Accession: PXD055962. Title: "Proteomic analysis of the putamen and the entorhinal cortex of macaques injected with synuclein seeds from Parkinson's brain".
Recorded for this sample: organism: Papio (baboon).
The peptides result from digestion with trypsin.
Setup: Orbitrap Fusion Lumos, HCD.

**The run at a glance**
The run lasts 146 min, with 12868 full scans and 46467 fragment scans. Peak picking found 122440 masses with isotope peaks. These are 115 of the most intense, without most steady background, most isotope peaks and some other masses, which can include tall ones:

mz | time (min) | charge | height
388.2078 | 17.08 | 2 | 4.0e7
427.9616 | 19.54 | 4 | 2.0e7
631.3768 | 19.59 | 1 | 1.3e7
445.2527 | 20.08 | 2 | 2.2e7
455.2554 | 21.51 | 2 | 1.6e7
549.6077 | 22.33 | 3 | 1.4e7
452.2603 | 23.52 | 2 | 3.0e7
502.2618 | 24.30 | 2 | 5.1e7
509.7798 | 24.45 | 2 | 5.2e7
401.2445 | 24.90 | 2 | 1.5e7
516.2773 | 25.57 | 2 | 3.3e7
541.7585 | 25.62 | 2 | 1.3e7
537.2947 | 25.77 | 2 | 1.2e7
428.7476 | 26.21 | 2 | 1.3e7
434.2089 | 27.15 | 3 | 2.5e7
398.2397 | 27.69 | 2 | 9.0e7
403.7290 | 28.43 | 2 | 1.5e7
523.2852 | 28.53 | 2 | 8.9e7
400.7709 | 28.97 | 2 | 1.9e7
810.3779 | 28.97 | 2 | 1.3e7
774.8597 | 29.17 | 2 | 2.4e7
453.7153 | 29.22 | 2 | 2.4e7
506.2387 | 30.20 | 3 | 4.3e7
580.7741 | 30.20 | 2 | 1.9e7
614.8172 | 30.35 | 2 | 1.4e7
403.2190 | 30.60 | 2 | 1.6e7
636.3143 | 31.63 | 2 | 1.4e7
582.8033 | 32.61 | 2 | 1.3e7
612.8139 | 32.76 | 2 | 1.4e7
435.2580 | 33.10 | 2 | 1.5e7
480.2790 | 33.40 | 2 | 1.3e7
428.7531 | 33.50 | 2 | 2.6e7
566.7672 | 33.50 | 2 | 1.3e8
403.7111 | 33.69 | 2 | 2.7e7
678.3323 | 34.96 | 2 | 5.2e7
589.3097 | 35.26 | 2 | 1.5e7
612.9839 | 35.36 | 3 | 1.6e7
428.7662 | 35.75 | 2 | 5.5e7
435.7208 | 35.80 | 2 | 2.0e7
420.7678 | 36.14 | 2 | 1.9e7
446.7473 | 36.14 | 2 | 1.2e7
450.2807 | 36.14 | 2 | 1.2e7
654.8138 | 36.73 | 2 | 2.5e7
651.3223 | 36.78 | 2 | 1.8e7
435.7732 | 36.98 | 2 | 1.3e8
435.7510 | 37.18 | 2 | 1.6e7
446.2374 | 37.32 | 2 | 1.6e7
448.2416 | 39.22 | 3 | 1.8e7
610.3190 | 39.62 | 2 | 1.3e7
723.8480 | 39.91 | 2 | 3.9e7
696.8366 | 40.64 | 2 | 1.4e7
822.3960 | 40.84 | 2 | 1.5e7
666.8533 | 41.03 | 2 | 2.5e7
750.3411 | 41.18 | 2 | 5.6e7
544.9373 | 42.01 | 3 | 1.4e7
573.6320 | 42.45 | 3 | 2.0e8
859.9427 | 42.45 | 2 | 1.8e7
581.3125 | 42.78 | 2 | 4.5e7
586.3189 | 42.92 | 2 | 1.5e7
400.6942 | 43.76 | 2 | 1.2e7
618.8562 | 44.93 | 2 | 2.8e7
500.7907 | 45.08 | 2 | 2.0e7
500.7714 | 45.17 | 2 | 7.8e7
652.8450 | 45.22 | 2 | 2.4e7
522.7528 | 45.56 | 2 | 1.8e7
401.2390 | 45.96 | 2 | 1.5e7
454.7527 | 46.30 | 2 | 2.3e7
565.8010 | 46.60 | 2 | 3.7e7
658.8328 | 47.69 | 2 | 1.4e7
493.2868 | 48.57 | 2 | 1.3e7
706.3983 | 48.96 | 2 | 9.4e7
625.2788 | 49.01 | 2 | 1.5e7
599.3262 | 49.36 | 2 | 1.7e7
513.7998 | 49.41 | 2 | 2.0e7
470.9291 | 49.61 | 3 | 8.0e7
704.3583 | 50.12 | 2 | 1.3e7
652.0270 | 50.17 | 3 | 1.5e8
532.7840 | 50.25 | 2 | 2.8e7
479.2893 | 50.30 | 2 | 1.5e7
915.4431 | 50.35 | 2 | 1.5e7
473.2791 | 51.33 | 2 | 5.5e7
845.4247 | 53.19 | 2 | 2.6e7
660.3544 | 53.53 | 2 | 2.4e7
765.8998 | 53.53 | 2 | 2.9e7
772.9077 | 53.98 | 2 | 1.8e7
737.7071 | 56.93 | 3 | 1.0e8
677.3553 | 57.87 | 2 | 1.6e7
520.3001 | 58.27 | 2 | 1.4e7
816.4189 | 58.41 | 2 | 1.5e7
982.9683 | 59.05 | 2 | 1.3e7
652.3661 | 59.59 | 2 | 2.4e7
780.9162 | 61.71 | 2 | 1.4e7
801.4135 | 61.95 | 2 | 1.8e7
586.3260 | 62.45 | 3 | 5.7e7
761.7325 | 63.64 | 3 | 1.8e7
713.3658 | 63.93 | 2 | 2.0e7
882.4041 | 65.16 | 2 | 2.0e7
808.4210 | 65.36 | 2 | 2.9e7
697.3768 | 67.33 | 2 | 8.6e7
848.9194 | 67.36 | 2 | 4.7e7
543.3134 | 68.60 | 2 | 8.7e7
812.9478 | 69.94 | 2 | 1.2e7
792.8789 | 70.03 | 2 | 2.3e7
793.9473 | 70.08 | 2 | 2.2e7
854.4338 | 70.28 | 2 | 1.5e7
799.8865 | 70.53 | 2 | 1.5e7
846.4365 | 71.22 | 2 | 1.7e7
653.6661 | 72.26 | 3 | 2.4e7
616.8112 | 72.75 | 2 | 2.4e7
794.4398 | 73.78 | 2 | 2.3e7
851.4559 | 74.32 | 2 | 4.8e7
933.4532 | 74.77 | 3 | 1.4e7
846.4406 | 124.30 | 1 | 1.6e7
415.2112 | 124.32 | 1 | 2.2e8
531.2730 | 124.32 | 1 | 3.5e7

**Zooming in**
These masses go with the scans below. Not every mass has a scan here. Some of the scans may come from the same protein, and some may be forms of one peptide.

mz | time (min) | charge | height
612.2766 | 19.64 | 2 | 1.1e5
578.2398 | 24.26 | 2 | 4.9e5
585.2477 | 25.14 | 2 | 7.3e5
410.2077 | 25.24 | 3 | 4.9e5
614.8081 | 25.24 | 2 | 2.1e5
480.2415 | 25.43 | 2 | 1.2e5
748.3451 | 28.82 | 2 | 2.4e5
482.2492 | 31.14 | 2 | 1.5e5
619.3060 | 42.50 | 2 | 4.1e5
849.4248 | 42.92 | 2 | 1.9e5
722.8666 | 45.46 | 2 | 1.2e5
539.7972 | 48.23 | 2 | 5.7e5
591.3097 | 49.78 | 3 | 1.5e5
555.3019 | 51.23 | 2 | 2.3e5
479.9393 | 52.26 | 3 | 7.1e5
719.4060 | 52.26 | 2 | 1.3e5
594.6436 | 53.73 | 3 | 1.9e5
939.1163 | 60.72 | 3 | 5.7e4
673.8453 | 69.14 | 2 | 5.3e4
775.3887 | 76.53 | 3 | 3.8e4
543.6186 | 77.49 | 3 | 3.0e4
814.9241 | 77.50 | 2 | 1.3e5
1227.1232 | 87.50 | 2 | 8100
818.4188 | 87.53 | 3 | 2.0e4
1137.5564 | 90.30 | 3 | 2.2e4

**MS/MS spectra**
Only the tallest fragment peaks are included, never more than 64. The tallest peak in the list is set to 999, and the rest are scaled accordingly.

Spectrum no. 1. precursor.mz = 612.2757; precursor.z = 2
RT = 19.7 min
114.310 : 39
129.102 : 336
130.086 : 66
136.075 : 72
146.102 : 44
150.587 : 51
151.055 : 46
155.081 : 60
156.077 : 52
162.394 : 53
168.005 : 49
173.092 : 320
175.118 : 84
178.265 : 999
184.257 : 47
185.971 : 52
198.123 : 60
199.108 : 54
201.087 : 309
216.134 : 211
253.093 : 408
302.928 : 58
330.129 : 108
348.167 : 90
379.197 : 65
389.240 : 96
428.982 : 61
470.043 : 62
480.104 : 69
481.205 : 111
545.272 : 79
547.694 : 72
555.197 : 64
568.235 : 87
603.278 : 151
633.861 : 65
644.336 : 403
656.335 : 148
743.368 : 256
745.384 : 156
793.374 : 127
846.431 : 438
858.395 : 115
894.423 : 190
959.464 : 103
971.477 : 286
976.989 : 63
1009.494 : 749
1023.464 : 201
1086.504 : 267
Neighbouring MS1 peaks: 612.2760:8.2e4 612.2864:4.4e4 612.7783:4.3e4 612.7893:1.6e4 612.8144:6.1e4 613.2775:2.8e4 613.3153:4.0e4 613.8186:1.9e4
Fragment ions:
389.24 → y3 +IEK
793.37 → y6 +EQM[Oxidation]
894.42 → y7 +T
1023.46 → y8 +E
201.09 → b2 +AE
330.13 → b3 +E
129.10 → y1-H2O
130.09 → y1-NH3
959.46 → y8-CH4SO
173.09 → a2
Candidate: AEETEQM[Oxidation]IEK
Probability correct: 90%
From: Vesicle amine transport 1 like (VAT1L, A0A096NH62, Papio anubis)

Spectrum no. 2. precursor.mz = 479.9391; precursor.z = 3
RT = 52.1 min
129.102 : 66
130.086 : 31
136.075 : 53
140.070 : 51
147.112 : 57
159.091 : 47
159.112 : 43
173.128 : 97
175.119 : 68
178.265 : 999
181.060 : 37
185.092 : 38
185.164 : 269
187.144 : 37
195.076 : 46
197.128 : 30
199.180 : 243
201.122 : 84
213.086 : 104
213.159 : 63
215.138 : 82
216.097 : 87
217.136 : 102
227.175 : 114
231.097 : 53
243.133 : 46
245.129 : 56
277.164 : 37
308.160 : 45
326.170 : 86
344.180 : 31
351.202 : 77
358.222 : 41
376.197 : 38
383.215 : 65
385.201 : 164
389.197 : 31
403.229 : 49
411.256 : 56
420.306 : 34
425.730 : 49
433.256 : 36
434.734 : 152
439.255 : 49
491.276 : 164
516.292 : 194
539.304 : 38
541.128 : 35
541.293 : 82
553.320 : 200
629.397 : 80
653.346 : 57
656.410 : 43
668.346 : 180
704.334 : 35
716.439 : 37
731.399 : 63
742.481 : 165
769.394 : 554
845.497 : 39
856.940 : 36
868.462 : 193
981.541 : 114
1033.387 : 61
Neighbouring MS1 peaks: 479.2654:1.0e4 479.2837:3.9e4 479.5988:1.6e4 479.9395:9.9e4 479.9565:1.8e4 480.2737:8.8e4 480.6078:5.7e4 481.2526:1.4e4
Fragment ions:
175.12 → y1 +R
383.22 → y3 +HA
553.32 → y5 +GL
277.16 → y5++
668.35 → y6 +N[Deamidated]
769.39 → y7 +T
385.20 → y7++
868.46 → y8 +V
434.73 → y8++
981.54 → y9 +L
491.28 → y9++
231.10 → b2 +ET
344.18 → b3 +L
376.20 → y7-H2O++
425.73 → y8-H2O++
539.30 → y10-NH3++
213.09 → b2-H2O
326.17 → b3-H2O
439.26 → b4-H2O
Candidate: ETLILVTN[Deamidated]GLHAR
Probability correct: 99%
From: Hyaluronan and proteoglycan link protein 2 (HAPLN2, A0A096MRW4, Papio anubis)

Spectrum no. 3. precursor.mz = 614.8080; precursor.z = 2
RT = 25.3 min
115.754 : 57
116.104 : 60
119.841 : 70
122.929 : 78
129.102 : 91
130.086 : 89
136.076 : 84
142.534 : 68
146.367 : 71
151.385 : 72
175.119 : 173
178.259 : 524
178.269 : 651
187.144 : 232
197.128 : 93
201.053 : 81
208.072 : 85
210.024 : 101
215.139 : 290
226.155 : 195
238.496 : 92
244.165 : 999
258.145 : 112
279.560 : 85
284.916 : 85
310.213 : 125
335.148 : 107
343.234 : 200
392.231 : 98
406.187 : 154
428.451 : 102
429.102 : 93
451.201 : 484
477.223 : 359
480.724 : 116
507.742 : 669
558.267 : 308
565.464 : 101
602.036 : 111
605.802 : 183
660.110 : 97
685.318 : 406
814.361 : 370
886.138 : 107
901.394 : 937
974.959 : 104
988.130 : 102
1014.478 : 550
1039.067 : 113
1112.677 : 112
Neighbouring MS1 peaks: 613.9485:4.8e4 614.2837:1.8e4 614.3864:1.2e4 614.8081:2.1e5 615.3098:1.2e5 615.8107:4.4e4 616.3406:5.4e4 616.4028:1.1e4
Fragment ions:
175.12 → y1 +R
335.15 → y2 +C[Carbamidomethyl]
406.19 → y3 +A
477.22 → y4 +A
685.32 → y6 +AH
814.36 → y7 +E
901.39 → y8 +S
451.20 → y8++
1014.48 → y9 +L
507.74 → y9++
558.27 → y10++ +T
215.14 → b2 +LT
197.13 → b2-H2O
310.21 → b3-H2O
187.14 → a2
605.80 → prec-H2O++
Candidate: LTLSEAHAAC[Carbamidomethyl]R
Probability correct: 99%
From: Hyaluronan and proteoglycan link protein 2 (HAPLN2, A0A096MRW4, Papio anubis)

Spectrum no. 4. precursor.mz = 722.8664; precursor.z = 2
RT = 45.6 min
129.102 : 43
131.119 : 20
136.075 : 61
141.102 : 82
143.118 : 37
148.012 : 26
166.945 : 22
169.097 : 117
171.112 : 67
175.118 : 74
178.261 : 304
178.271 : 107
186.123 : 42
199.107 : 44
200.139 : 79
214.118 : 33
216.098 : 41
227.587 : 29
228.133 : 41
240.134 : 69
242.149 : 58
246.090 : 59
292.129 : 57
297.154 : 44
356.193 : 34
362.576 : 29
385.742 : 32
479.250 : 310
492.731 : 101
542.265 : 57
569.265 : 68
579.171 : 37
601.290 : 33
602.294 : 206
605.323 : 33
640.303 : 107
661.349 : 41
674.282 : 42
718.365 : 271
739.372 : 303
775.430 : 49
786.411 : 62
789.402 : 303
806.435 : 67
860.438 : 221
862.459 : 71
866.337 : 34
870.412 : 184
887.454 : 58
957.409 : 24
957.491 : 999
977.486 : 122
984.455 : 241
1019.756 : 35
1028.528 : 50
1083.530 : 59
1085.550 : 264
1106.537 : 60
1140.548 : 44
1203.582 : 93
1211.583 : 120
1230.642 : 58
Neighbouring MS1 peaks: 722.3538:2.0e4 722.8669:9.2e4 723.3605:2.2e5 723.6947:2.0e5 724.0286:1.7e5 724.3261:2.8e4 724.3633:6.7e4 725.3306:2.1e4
Fragment ions:
175.12 → y1 +R
605.32 → y5
775.43 → y7 +GI
862.46 → y8 +S
977.49 → y9 +N[Deamidated]
1106.54 → y10 +E
1203.58 → y11 +P
602.29 → y11++
171.11 → b2 +LG
242.15 → b3 +A
143.12 → a2
Candidate: LGAPEN[Deamidated]SGISTLER
Probability correct: 90%
From: FERM, ARHGEF and pleckstrin domain-containing protein 1 (FARP1, A0A2I3NGX3, Papio anubis)

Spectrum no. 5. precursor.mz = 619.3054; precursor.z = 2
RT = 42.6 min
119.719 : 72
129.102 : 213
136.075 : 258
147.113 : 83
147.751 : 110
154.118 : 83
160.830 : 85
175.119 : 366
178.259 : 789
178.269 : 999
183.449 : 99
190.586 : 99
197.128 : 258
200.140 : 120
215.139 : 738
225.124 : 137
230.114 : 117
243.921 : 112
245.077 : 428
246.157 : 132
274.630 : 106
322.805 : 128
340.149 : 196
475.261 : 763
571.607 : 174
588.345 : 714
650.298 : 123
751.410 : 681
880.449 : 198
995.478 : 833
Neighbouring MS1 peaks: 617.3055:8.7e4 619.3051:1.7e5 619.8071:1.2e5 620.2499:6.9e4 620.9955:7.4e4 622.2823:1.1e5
Fragment ions:
175.12 → y1 +R
246.16 → y2 +A
475.26 → y4 +TQ
588.35 → y5 +I
751.41 → y6 +Y
880.45 → y7 +E
995.48 → y8 +D
225.12 → b2-H2O
340.15 → b3-H2O
215.14 → a2
230.11 → internal-TQ
245.08 → internal-DE
136.08 → imm(Y)
Candidate: EIDEYITQAR
Probability correct: 99%
From: Receptor expression-enhancing protein (REEP2, A0A096MZY9, Papio anubis)

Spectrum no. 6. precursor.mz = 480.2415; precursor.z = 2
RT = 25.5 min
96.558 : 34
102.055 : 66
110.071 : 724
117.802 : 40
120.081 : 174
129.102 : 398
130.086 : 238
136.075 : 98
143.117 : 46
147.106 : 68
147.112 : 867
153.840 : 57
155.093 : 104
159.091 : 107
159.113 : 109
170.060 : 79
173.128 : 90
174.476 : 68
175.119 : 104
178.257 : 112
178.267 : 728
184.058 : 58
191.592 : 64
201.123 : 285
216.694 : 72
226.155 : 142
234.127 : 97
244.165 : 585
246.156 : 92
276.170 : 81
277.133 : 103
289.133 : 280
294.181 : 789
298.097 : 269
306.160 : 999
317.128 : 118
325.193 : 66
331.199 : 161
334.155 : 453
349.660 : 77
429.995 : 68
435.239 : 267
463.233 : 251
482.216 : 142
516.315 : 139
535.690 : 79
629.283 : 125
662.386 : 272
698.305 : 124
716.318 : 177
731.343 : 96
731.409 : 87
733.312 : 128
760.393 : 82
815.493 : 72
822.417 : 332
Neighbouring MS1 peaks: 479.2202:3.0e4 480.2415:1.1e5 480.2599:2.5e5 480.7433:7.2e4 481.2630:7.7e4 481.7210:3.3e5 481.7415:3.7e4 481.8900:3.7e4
Fragment ions:
147.11 → y1 +K
244.17 → y2 +P
331.20 → y3 +S
662.39 → y6 +LAF
822.42 → y7 +C[Carbamidomethyl]
298.10 → b2 +HC[Carbamidomethyl]
482.22 → b4 +LA
629.28 → b5 +F
716.32 → b6 +S
129.10 → y1-H2O
130.09 → y1-NH3
226.16 → y2-H2O
698.31 → b6-H2O
349.66 → b6-H2O++
110.07 → imm(H)
120.08 → imm(F)
Candidate: HC[Carbamidomethyl]LAFSPK
Probability correct: 99%
From: Shisa family member 4 (SHISA4, A0A096NPQ9, Papio anubis)

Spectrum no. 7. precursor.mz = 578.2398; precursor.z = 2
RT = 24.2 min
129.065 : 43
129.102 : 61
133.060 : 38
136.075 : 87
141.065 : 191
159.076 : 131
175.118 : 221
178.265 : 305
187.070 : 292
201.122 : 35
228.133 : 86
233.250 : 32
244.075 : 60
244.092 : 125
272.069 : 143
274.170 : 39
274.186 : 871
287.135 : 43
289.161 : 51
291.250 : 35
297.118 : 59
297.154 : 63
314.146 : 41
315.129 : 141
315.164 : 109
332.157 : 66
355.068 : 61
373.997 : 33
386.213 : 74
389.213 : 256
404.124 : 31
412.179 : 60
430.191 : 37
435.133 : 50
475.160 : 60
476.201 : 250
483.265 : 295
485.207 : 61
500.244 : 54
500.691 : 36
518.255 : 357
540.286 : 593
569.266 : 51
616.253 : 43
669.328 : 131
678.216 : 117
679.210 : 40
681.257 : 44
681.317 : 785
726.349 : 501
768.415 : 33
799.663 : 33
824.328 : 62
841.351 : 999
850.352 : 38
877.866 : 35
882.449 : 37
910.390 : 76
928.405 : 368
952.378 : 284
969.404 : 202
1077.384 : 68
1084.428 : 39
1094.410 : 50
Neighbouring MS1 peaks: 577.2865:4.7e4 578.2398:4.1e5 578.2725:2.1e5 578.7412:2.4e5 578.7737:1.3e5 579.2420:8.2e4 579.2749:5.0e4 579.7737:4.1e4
Fragment ions:
175.12 → y1 +R
274.19 → y2 +V
389.21 → y3 +D
518.26 → y4 +E
681.32 → y5 +Y
841.35 → y6 +C[Carbamidomethyl]
969.40 → y7 +Q
485.21 → y7++
1084.43 → y8 +D
187.07 → b2 +AD
315.13 → b3 +Q
475.16 → b4 +C[Carbamidomethyl]
500.24 → y4-H2O
332.16 → y5-H2O++
824.33 → y6-NH3
952.38 → y7-NH3
476.20 → y7-H2O++
297.12 → b3-H2O
159.08 → a2
287.14 → a3
244.09 → internal-DQ
404.12 → internal-DQC[Carbamidomethyl]
136.08 → imm(Y)
Candidate: ADQC[Carbamidomethyl]YEDVR
Probability correct: 99%
From: Coronin (CORO1A, A0A096NHR2, Papio anubis)
Probably co-isolated: GGLSDGEGPPGGR, 2+, precursor 578.27. Ions: b3 228.13, y3 289.16, b4 315.16, y4 386.21, b5 430.19, y5 483.27, y6 540.29, b7 616.25, y7 669.33, y8 726.35, y10 928.41

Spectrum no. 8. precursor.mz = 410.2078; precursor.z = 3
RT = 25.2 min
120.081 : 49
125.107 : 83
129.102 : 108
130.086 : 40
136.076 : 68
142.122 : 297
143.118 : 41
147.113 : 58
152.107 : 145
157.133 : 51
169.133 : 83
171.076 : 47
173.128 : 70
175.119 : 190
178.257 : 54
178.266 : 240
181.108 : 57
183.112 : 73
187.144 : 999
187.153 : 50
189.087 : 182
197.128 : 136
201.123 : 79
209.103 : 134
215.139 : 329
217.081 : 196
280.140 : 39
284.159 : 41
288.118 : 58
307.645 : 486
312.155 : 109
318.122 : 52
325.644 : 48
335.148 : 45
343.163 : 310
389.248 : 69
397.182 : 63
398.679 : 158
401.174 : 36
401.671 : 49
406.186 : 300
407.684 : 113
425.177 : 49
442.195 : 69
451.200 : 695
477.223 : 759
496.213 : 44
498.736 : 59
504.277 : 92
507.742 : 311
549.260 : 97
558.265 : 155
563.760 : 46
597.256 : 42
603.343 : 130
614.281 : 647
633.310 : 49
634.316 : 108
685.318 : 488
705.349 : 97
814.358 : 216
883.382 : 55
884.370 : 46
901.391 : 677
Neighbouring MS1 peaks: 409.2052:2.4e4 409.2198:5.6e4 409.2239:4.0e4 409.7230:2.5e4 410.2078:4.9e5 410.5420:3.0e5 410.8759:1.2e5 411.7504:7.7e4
Same neutral mass as scan 3, at another charge and at about the same time. The peaks in common include scan 3's y3, y4, y6, y7, y8, y8++, y9++ and y10++.
Fragment ions:
175.12 → y1 +R
335.15 → y2 +C[Carbamidomethyl]
406.19 → y3 +A
477.22 → y4 +A
614.28 → y5 +H
307.65 → y5++
685.32 → y6 +A
343.16 → y6++
814.36 → y7 +E
407.68 → y7++
901.39 → y8 +S
451.20 → y8++
507.74 → y9++ +L
558.27 → y10++ +T
215.14 → b2 +LT
318.12 → y2-NH3
597.26 → y5-NH3
398.68 → y7-H2O++
883.38 → y8-H2O
884.37 → y8-NH3
442.20 → y8-H2O++
498.74 → y9-H2O++
549.26 → y10-H2O++
197.13 → b2-H2O
187.14 → a2
173.13 → internal-LS-CO
181.11 → internal-AH-CO
183.11 → internal-LS-H2O
189.09 → internal-SE-CO
201.12 → internal-LS
209.10 → internal-AH
217.08 → internal-SE
280.14 → internal-AHA
288.12 → internal-SEA
425.18 → internal-SEAH
Candidate: LTLSEAHAAC[Carbamidomethyl]R
Probability correct: 99%
From: Hyaluronan and proteoglycan link protein 2 (HAPLN2, A0A096MRW4, Papio anubis)

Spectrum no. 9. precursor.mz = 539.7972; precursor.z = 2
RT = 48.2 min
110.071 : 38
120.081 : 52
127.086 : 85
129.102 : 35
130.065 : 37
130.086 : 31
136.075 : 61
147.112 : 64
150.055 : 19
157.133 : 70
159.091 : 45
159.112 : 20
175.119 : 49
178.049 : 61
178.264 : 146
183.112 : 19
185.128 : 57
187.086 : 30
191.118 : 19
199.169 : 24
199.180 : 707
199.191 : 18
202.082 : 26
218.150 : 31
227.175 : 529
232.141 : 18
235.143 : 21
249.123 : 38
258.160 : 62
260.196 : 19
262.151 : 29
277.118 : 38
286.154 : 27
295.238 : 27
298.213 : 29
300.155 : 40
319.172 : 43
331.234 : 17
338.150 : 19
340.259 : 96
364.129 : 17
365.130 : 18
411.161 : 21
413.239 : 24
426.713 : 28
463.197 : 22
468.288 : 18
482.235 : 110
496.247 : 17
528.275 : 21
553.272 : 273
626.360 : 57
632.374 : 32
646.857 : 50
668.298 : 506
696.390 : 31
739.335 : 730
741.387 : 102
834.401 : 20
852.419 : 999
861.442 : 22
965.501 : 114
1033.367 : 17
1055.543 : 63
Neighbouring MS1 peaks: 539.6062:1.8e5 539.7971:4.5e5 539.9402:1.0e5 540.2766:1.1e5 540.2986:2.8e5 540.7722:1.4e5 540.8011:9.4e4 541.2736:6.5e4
Fragment ions:
175.12 → y1 +R
232.14 → y2 +G
319.17 → y3 +S
482.24 → y4 +Y
553.27 → y5 +A
668.30 → y6 +D
739.34 → y7 +A
852.42 → y8 +L
426.71 → y8++
965.50 → y9 +L
227.18 → b2 +LL
340.26 → b3 +L
834.40 → y8-H2O
199.18 → a2
157.13 → internal-LA-CO
185.13 → internal-LA
298.21 → internal-LLA
300.16 → internal-LAD
413.24 → internal-LLAD
136.08 → imm(Y)
Candidate: LLLADAYSGR
Probability correct: 99%
From: Kelch repeat and BTB domain containing 11 (KBTBD11, A0A2I3MDD5, Papio anubis)

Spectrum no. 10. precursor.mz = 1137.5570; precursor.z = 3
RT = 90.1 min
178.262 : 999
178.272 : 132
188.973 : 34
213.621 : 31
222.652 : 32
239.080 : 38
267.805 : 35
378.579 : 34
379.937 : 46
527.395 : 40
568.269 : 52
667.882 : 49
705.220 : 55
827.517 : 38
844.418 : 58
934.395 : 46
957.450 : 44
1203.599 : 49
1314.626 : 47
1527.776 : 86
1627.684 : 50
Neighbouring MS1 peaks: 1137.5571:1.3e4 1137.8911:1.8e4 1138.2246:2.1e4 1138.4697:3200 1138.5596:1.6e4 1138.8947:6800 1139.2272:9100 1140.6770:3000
Fragment ions:
844.42 → y7
1203.60 → y10 +PVY
1527.78 → y13 +PVQ
568.27 → b5
1314.63 → y11-NH3
Candidate: [Gln->pyro-Glu]-QQLQSPFEGQEIPM[Oxidation]TGIPVQPVYPYPQDPK
Probability correct: 60%
Runners-up: another sequence or form (40%)
From: Shisa family member 4 (SHISA4, A0A096NPQ9, Papio anubis), if the peptide is right

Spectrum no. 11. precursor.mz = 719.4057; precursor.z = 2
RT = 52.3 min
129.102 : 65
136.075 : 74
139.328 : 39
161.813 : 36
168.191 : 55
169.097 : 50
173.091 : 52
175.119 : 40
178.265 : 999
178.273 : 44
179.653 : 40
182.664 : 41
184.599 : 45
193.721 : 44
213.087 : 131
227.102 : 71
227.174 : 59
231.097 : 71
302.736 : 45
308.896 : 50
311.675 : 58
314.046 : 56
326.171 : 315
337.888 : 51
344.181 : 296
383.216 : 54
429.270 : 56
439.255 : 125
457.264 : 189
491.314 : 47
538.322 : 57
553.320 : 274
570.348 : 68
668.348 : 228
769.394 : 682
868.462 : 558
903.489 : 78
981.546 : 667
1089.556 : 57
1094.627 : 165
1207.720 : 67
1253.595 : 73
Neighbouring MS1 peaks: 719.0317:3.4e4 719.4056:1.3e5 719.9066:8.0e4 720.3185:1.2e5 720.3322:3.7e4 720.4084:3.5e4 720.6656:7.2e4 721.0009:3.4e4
The same neutral mass as scan 2, in a different charge state and at about the same time. The peaks in common include that scan's b3, y1, y3, y5, y6, y7, y8 and y9.
Fragment ions:
175.12 → y1 +R
383.22 → y3 +HA
553.32 → y5 +GL
668.35 → y6 +N[Deamidated]
769.39 → y7 +T
868.46 → y8 +V
981.55 → y9 +L
1094.63 → y10 +I
1207.72 → y11 +L
231.10 → b2 +ET
344.18 → b3 +L
457.26 → b4 +I
570.35 → b5 +L
213.09 → b2-H2O
326.17 → b3-H2O
439.26 → b4-H2O
429.27 → a4
227.17 → internal-LI
Candidate: ETLILVTN[Deamidated]GLHAR
Probability correct: 99%
From: Hyaluronan and proteoglycan link protein 2 (HAPLN2, A0A096MRW4, Papio anubis)

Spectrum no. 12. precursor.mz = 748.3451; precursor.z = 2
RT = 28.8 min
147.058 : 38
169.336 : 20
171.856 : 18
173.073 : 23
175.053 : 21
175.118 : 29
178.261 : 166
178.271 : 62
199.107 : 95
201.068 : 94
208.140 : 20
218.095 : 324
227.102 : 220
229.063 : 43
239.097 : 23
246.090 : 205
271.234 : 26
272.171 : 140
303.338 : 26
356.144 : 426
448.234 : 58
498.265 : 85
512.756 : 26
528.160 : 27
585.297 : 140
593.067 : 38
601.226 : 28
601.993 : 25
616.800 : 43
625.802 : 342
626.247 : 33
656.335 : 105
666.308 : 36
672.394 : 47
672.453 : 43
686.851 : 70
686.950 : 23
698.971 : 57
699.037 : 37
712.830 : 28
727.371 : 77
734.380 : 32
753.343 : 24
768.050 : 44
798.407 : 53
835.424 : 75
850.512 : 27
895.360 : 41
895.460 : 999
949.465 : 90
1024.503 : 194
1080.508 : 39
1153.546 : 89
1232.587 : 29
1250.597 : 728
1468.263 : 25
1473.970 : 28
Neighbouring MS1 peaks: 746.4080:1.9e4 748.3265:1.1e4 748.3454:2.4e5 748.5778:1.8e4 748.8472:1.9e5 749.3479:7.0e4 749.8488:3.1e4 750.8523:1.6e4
Fragment ions:
175.12 → y1 +R
272.17 → y2 +P
498.27 → y4 +PE
585.30 → y5 +S
656.34 → y6 +A
727.37 → y7 +A
798.41 → y8 +A
895.46 → y9 +P
448.23 → y9++
1024.50 → y10 +E
512.76 → y10++
1153.55 → y11 +E
1250.60 → y12 +P
625.80 → y12++
712.83 → y13++ +C[Propionamide]
246.09 → b2 +AC[Propionamide]
601.23 → b5 +PEE
1232.59 → y12-H2O
616.80 → y12-H2O++
218.10 → a2
199.11 → internal-PE-CO
227.10 → internal-PE
356.14 → internal-PEE
Candidate: AC[Propionamide]PEEPAAASPEPR
Probability correct: 90%
From: Kelch repeat and BTB domain containing 11 (KBTBD11, A0A2I3MDD5, Papio anubis)

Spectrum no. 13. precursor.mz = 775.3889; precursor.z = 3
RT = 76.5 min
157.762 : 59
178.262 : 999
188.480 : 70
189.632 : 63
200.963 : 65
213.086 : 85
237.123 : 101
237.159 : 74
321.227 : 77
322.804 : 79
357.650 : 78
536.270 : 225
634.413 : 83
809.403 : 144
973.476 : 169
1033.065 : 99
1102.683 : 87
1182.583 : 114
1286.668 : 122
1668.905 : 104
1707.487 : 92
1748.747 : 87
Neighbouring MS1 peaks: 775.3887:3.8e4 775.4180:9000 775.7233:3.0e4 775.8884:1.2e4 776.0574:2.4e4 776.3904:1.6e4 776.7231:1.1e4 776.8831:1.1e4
Fragment ions:
536.27 → y4
809.40 → y7 +SSV
1182.58 → b11
Candidate: LVVDLTDVDPDVAYSSVPYEK
Probability correct: 60%
Runners-up: another sequence or form (40%)
From: Leukotriene A(4) hydrolase (LTA4H, A0A8I5NWJ3, Papio anubis), if the peptide is right

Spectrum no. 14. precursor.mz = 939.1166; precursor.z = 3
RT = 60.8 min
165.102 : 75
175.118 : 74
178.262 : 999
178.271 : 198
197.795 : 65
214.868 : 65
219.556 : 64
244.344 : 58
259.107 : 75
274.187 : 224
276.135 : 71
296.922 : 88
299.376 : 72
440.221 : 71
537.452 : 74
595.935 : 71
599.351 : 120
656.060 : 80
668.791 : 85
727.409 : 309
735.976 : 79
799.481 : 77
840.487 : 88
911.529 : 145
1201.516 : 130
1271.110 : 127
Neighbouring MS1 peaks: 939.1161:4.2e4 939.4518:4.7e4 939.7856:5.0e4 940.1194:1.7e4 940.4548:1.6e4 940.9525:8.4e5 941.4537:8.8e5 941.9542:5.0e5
Fragment ions:
175.12 → y1 +R
274.19 → y2 +V
599.35 → y5 +PLD
727.41 → y7 +GA
840.49 → y8 +L
911.53 → y9 +A
276.14 → b2 +FQ
1201.52 → b12
259.11 → b2-NH3
440.22 → internal-PARD
Candidate: FQPARDGEAGGDAGQGGGFEALGAPLDVR
Probability correct: 90%
From: Kelch repeat and BTB domain containing 11 (KBTBD11, A0A2I3MDD5, Papio anubis)

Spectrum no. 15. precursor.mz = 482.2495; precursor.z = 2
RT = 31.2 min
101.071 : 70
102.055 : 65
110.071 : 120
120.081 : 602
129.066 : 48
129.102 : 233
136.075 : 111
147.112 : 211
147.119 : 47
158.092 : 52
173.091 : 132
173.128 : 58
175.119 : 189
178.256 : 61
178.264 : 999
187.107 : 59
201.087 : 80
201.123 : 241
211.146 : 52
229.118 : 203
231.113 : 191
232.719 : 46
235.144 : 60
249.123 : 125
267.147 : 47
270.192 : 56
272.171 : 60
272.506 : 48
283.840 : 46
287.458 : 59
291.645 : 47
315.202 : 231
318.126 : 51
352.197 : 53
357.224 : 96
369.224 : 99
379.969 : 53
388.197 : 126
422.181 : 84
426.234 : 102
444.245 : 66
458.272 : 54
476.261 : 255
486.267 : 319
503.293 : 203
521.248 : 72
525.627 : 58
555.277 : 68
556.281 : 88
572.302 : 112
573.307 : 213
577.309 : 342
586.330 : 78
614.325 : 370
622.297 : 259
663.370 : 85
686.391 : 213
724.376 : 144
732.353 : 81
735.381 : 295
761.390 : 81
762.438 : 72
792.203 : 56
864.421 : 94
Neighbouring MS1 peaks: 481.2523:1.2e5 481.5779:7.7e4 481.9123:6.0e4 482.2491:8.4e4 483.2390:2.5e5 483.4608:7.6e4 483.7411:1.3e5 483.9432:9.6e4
Fragment ions:
175.12 → y1 +R
422.18 → y3 +SC[Carbamidomethyl]
521.25 → y4 +V
622.30 → y5 +T
735.38 → y6 +I
864.42 → y7 +E
229.12 → b2 +VE
158.09 → y1-NH3
318.13 → y2-NH3
201.12 → a2
102.06 → imm(E)
Candidate: VEITVSC[Carbamidomethyl]R
Probability correct: 99%
From: Copine-5 (CPNE5, A0A096NHT0, Papio anubis)

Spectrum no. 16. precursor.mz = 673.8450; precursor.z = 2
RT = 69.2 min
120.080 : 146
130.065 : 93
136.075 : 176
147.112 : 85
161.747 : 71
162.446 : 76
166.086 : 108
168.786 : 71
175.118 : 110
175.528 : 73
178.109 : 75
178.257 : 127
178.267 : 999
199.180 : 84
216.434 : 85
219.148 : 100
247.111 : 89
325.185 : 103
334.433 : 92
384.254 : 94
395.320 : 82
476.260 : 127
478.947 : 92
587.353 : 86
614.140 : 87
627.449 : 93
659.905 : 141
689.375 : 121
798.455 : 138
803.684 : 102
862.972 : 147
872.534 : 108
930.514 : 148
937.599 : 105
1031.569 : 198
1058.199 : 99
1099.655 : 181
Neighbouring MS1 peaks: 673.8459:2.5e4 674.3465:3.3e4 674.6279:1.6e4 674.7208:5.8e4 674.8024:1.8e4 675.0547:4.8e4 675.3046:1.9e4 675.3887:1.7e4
Fragment ions:
175.12 → y1 +R
476.26 → y4 +PFG
689.38 → y6 +VN
930.51 → y8 +LQ
1031.57 → y9 +T
120.08 → imm(F)
Candidate: EWTLQVNPFGR
Probability correct: 99%
From: Family with sequence similarity 185 member A (FAM185A, A0A096MZL5, Papio anubis)

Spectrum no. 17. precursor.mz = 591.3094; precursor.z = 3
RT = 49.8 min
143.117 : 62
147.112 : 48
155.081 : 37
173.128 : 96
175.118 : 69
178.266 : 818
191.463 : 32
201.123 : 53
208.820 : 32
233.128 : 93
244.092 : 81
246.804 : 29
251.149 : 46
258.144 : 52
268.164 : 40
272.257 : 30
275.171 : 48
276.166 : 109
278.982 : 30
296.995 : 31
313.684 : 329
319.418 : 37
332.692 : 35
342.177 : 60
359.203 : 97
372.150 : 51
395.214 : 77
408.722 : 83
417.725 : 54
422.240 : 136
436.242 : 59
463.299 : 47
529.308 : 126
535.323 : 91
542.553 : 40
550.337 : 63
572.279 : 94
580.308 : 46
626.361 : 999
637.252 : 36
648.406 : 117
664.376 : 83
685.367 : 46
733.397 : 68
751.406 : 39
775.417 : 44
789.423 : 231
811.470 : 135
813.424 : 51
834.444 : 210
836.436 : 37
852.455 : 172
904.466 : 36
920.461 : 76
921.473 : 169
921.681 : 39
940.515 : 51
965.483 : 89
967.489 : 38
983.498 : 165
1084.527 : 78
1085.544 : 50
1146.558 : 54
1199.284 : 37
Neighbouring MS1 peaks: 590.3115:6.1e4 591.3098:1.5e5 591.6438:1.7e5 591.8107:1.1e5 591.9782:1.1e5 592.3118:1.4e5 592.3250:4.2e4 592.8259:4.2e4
Fragment ions:
175.12 → y1 +R
359.20 → y3 +PS
529.31 → y5 +GL
626.36 → y6 +P
313.68 → y6++
789.42 → y7 +Y
395.21 → y7++
920.46 → y8 +M
251.15 → b2 +HI
463.30 → b4 +VL
550.34 → b5 +S
664.38 → b7 +GG
332.69 → b7++
751.41 → b8 +S
852.46 → b9 +T
983.50 → b10 +M
1146.56 → b11 +Y
342.18 → y3-NH3
733.40 → b8-H2O
834.44 → b9-H2O
417.73 → b9-H2O++
965.48 → b10-H2O
155.08 → internal-PG
173.13 → internal-LS-CO
201.12 → internal-LS
258.14 → internal-LSG
268.16 → internal-PGL
Candidate: HIVLSGGSTMYPGLPSR
Probability correct: 99%
From: Actin-related protein 2 (ACTR2, A0A2I3LLE2, Papio anubis)

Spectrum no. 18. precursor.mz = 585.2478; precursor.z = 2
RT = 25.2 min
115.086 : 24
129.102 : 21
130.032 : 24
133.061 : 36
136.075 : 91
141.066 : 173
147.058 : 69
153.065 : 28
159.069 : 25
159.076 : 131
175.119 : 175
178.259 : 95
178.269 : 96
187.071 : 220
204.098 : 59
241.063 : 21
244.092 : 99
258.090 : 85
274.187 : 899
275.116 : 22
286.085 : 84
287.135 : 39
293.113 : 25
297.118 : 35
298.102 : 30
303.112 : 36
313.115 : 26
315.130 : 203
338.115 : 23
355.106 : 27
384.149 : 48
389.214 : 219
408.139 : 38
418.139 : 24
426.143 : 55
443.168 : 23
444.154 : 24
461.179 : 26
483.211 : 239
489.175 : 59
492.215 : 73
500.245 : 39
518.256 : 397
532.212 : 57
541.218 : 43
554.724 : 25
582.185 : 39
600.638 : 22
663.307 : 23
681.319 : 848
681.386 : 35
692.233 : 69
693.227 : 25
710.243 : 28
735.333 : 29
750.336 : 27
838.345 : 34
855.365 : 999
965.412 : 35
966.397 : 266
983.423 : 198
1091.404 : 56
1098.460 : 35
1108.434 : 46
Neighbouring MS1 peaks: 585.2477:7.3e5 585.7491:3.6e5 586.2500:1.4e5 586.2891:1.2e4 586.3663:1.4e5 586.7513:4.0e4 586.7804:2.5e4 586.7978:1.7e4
Compared with scan 7, this peptide measures about 14.02 Da heavier. The peaks in common include scan 7's b2, b3, y1, y2, y3, y4 and y5. Shifted by that mass, divided by the ion's charge: that scan's b4 to 489.18, y6 to 855.37, y7 to 983.42, y7++ to 492.22, y8 to 1098.46.
Fragment ions:
175.12 → y1 +R
274.19 → y2 +V
389.21 → y3 +D
518.26 → y4 +E
681.32 → y5 +Y
855.37 → y6 +C[Propionamide]
983.42 → y7 +Q
492.22 → y7++
1098.46 → y8 +D
187.07 → b2 +AD
315.13 → b3 +Q
489.18 → b4 +C[Propionamide]
500.25 → y4-H2O
663.31 → y5-H2O
838.35 → y6-NH3
965.41 → y7-H2O
966.40 → y7-NH3
483.21 → y7-H2O++
541.22 → y8-NH3++
297.12 → b3-H2O
298.10 → b3-NH3
159.08 → a2
287.14 → a3
461.18 → a4
244.09 → internal-DQ
275.12 → internal-QC[Propionamide]-CO
293.11 → internal-YE
303.11 → internal-QC[Propionamide]
338.12 → internal-C[Propionamide]Y
408.14 → internal-YED
418.14 → internal-DQC[Propionamide]
582.19 → internal-C[Propionamide]YED
136.08 → imm(Y)
Candidate: ADQC[Propionamide]YEDVR
Probability correct: 90%
From: Coronin (CORO1A, A0A096NHR2, Papio anubis)

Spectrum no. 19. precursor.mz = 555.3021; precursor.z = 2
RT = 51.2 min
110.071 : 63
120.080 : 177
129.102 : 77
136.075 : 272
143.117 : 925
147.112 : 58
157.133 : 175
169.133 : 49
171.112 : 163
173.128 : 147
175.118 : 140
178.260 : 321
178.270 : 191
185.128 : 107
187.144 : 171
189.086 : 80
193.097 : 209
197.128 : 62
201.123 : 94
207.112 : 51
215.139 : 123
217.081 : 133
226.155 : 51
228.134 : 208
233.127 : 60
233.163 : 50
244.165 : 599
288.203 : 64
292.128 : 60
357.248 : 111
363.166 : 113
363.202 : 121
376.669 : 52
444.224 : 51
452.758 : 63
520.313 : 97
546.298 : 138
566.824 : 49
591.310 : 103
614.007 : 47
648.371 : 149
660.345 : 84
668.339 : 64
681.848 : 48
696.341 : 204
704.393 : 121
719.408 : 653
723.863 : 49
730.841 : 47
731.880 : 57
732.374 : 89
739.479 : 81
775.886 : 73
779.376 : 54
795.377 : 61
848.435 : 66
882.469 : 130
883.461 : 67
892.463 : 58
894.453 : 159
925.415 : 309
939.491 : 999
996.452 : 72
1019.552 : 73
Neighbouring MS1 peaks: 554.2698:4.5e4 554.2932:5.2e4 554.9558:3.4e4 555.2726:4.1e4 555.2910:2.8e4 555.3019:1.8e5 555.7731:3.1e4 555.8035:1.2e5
Fragment ions:
147.11 → y1 +K
244.17 → y2 +P
357.25 → y3 +L
520.31 → y4 +Y
648.37 → y5 +Q
719.41 → y6 +A
882.47 → y7 +Y
939.49 → y8 +G
171.11 → b2 +GL
228.13 → b3 +G
129.10 → y1-H2O
226.16 → y2-H2O
444.22 → b5-H2O
848.44 → b8-H2O
143.12 → a2
546.30 → prec-H2O++
292.13 → internal-QY
363.17 → internal-YAQ
136.08 → imm(Y)
Candidate: GLGYAQYLPK
Probability correct: 99%
From: AFG3 like matrix AAA peptidase subunit 2 (AFG3L2, A0A096MU14, Papio anubis)

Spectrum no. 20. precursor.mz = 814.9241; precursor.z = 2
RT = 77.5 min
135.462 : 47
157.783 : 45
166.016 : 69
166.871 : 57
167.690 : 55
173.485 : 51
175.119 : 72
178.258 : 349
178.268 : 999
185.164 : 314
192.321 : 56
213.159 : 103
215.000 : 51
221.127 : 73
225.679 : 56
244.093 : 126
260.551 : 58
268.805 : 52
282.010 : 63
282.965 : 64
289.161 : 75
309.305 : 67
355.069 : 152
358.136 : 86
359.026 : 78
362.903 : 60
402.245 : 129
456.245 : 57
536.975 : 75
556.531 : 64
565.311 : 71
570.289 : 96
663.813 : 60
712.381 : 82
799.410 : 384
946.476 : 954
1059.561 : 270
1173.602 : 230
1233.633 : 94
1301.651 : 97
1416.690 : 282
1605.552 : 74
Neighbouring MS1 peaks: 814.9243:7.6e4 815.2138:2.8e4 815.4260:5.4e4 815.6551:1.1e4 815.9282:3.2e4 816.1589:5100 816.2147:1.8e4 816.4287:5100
Fragment ions:
175.12 → y1 +R
289.16 → y2 +N
402.25 → y3 +L
565.31 → y4 +Y
712.38 → y5 +F
799.41 → y6 +S
946.48 → y7 +F
1059.56 → y8 +I
1173.60 → y9 +N
1301.65 → y10 +Q
1416.69 → y11 +D
213.16 → b2 +LV
456.25 → b4 +DQ
570.29 → b5 +N
185.16 → a2
244.09 → internal-DQ
358.14 → internal-DQN
Candidate: LVDQNIFSFYLNR
Probability correct: 99%
From: Cathepsin D (CTSD, A9L947, Papio anubis)

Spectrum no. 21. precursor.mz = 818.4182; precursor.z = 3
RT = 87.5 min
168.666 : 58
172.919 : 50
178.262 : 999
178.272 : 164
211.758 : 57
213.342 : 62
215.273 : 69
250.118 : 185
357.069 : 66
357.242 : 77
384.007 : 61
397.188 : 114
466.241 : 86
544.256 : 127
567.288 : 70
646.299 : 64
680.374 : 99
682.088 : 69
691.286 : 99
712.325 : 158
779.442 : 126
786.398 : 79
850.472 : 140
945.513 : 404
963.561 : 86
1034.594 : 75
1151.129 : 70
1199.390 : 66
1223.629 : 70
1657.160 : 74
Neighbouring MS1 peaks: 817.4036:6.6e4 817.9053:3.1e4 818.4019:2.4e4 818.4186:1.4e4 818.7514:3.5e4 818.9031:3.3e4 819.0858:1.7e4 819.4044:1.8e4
Fragment ions:
466.24 → y4
567.29 → y5 +T
680.37 → y6 +L
779.44 → y7 +V
850.47 → y8 +A
963.56 → y9 +L
1034.59 → y10 +A
712.33 → b8
Candidate: LDPGSGGQPAGPGAAGEALAVLTSFGR
Probability correct: 90%
From: Extended synaptotagmin-1 (ESYT1, A0A096MQX5, Papio anubis)

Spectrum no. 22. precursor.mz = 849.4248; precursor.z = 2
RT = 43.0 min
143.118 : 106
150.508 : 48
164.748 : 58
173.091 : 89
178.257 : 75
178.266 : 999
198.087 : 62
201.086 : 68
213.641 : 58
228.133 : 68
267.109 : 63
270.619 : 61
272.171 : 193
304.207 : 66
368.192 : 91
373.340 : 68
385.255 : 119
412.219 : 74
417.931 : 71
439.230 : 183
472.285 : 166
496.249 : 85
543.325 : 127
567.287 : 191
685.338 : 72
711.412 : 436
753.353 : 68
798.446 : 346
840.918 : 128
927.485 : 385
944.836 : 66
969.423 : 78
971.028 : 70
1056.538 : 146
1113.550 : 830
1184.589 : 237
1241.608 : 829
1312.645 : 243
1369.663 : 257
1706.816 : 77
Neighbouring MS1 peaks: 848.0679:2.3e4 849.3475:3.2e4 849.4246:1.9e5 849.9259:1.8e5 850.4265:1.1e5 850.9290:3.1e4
Fragment ions:
272.17 → y2 +PR
385.26 → y3 +L
472.29 → y4 +S
543.33 → y5 +A
711.41 → y7 +PA
798.45 → y8 +S
927.49 → y9 +E
1056.54 → y10 +E
1113.55 → y11 +G
1184.59 → y12 +A
1241.61 → y13 +G
1312.65 → y14 +A
1369.66 → y15 +G
685.34 → y15++
228.13 → b3 +GLG
368.19 → b5-H2O
439.23 → b6-H2O
496.25 → b7-H2O
567.29 → b8-H2O
753.35 → b10-H2O
969.42 → b12-H2O
143.12 → a2
840.92 → prec-NH3++
Candidate: GLGTGAGAGEESPAASLPR
Probability correct: 99%
From: Progesterone receptor membrane component 2 (PGRMC2, A0A8I5N7V1, Papio anubis)

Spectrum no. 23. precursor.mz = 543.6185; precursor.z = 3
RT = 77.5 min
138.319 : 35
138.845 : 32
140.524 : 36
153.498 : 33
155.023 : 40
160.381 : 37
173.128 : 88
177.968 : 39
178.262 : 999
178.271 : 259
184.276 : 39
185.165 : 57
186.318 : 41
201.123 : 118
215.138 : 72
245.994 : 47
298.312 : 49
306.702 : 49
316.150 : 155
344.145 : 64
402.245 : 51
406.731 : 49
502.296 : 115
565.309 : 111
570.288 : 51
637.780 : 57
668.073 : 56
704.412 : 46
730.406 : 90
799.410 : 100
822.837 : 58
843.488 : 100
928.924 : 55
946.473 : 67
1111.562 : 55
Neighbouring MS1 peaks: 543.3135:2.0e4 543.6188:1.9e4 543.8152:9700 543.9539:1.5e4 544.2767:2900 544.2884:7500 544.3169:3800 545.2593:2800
The same neutral mass as scan 20, in a different charge state and at about the same time. The peaks in common include scan 20's b5, y3, y4, y6 and y7.
Fragment ions:
402.25 → y3 +LNR
565.31 → y4 +Y
799.41 → y6 +SF
946.47 → y7 +F
570.29 → b5
185.17 → a2
Candidate: LVDQNIFSFYLNR
Probability correct: 90%
From: Cathepsin D (CTSD, A9L947, Papio anubis)

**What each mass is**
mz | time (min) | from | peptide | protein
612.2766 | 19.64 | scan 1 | AEETEQM[Oxidation]IEK | VAT1L
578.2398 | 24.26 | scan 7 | ADQC[Carbamidomethyl]YEDVR | CORO1A
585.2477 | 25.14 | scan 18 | ADQC[Propionamide]YEDVR | CORO1A
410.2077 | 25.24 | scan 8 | LTLSEAHAAC[Carbamidomethyl]R | HAPLN2
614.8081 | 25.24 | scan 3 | LTLSEAHAAC[Carbamidomethyl]R | HAPLN2
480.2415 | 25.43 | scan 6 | HC[Carbamidomethyl]LAFSPK | SHISA4
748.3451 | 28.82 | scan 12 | AC[Propionamide]PEEPAAASPEPR | KBTBD11
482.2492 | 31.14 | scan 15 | VEITVSC[Carbamidomethyl]R | CPNE5
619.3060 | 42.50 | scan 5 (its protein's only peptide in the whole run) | EIDEYITQAR | REEP2 (rests on one peptide)
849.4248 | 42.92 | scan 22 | GLGTGAGAGEESPAASLPR | PGRMC2
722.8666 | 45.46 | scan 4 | LGAPEN[Deamidated]SGISTLER | FARP1
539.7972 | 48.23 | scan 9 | LLLADAYSGR | KBTBD11
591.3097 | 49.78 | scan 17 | HIVLSGGSTMYPGLPSR | ACTR2
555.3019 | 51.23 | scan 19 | GLGYAQYLPK | AFG3L2
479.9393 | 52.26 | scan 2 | ETLILVTN[Deamidated]GLHAR | HAPLN2
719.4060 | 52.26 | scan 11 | ETLILVTN[Deamidated]GLHAR | HAPLN2
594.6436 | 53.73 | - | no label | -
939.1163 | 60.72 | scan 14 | FQPARDGEAGGDAGQGGGFEALGAPLDVR | KBTBD11
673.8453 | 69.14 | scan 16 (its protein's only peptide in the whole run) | EWTLQVNPFGR | FAM185A (rests on one peptide)
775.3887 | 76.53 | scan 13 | LVVDLTDVDPDVAYSSVPYEK (uncertain) | LTA4H, if the peptide is right
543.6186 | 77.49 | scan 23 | LVDQNIFSFYLNR | CTSD
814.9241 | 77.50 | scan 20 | LVDQNIFSFYLNR | CTSD
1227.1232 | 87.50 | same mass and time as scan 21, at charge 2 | LDPGSGGQPAGPGAAGEALAVLTSFGR | ESYT1
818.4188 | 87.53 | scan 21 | LDPGSGGQPAGPGAAGEALAVLTSFGR | ESYT1
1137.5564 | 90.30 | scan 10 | [Gln->pyro-Glu]-QQLQSPFEGQEIPM[Oxidation]TGIPVQPVYPYPQDPK (uncertain) | SHISA4, if the peptide is right

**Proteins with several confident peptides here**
- Scans 2, 3, 8 and 11: 2 peptides of Hyaluronan and proteoglycan link protein 2 (HAPLN2, A0A096MRW4, Papio anubis). These scans cover residues 80-92 and 256-266 of its 340 residues.
- Scans 9, 12 and 14: 3 peptides of Kelch repeat and BTB domain containing 11 (KBTBD11, A0A2I3MDD5, Papio anubis). These scans cover residues 98-111, 186-195 and 573-601 of its 623 residues.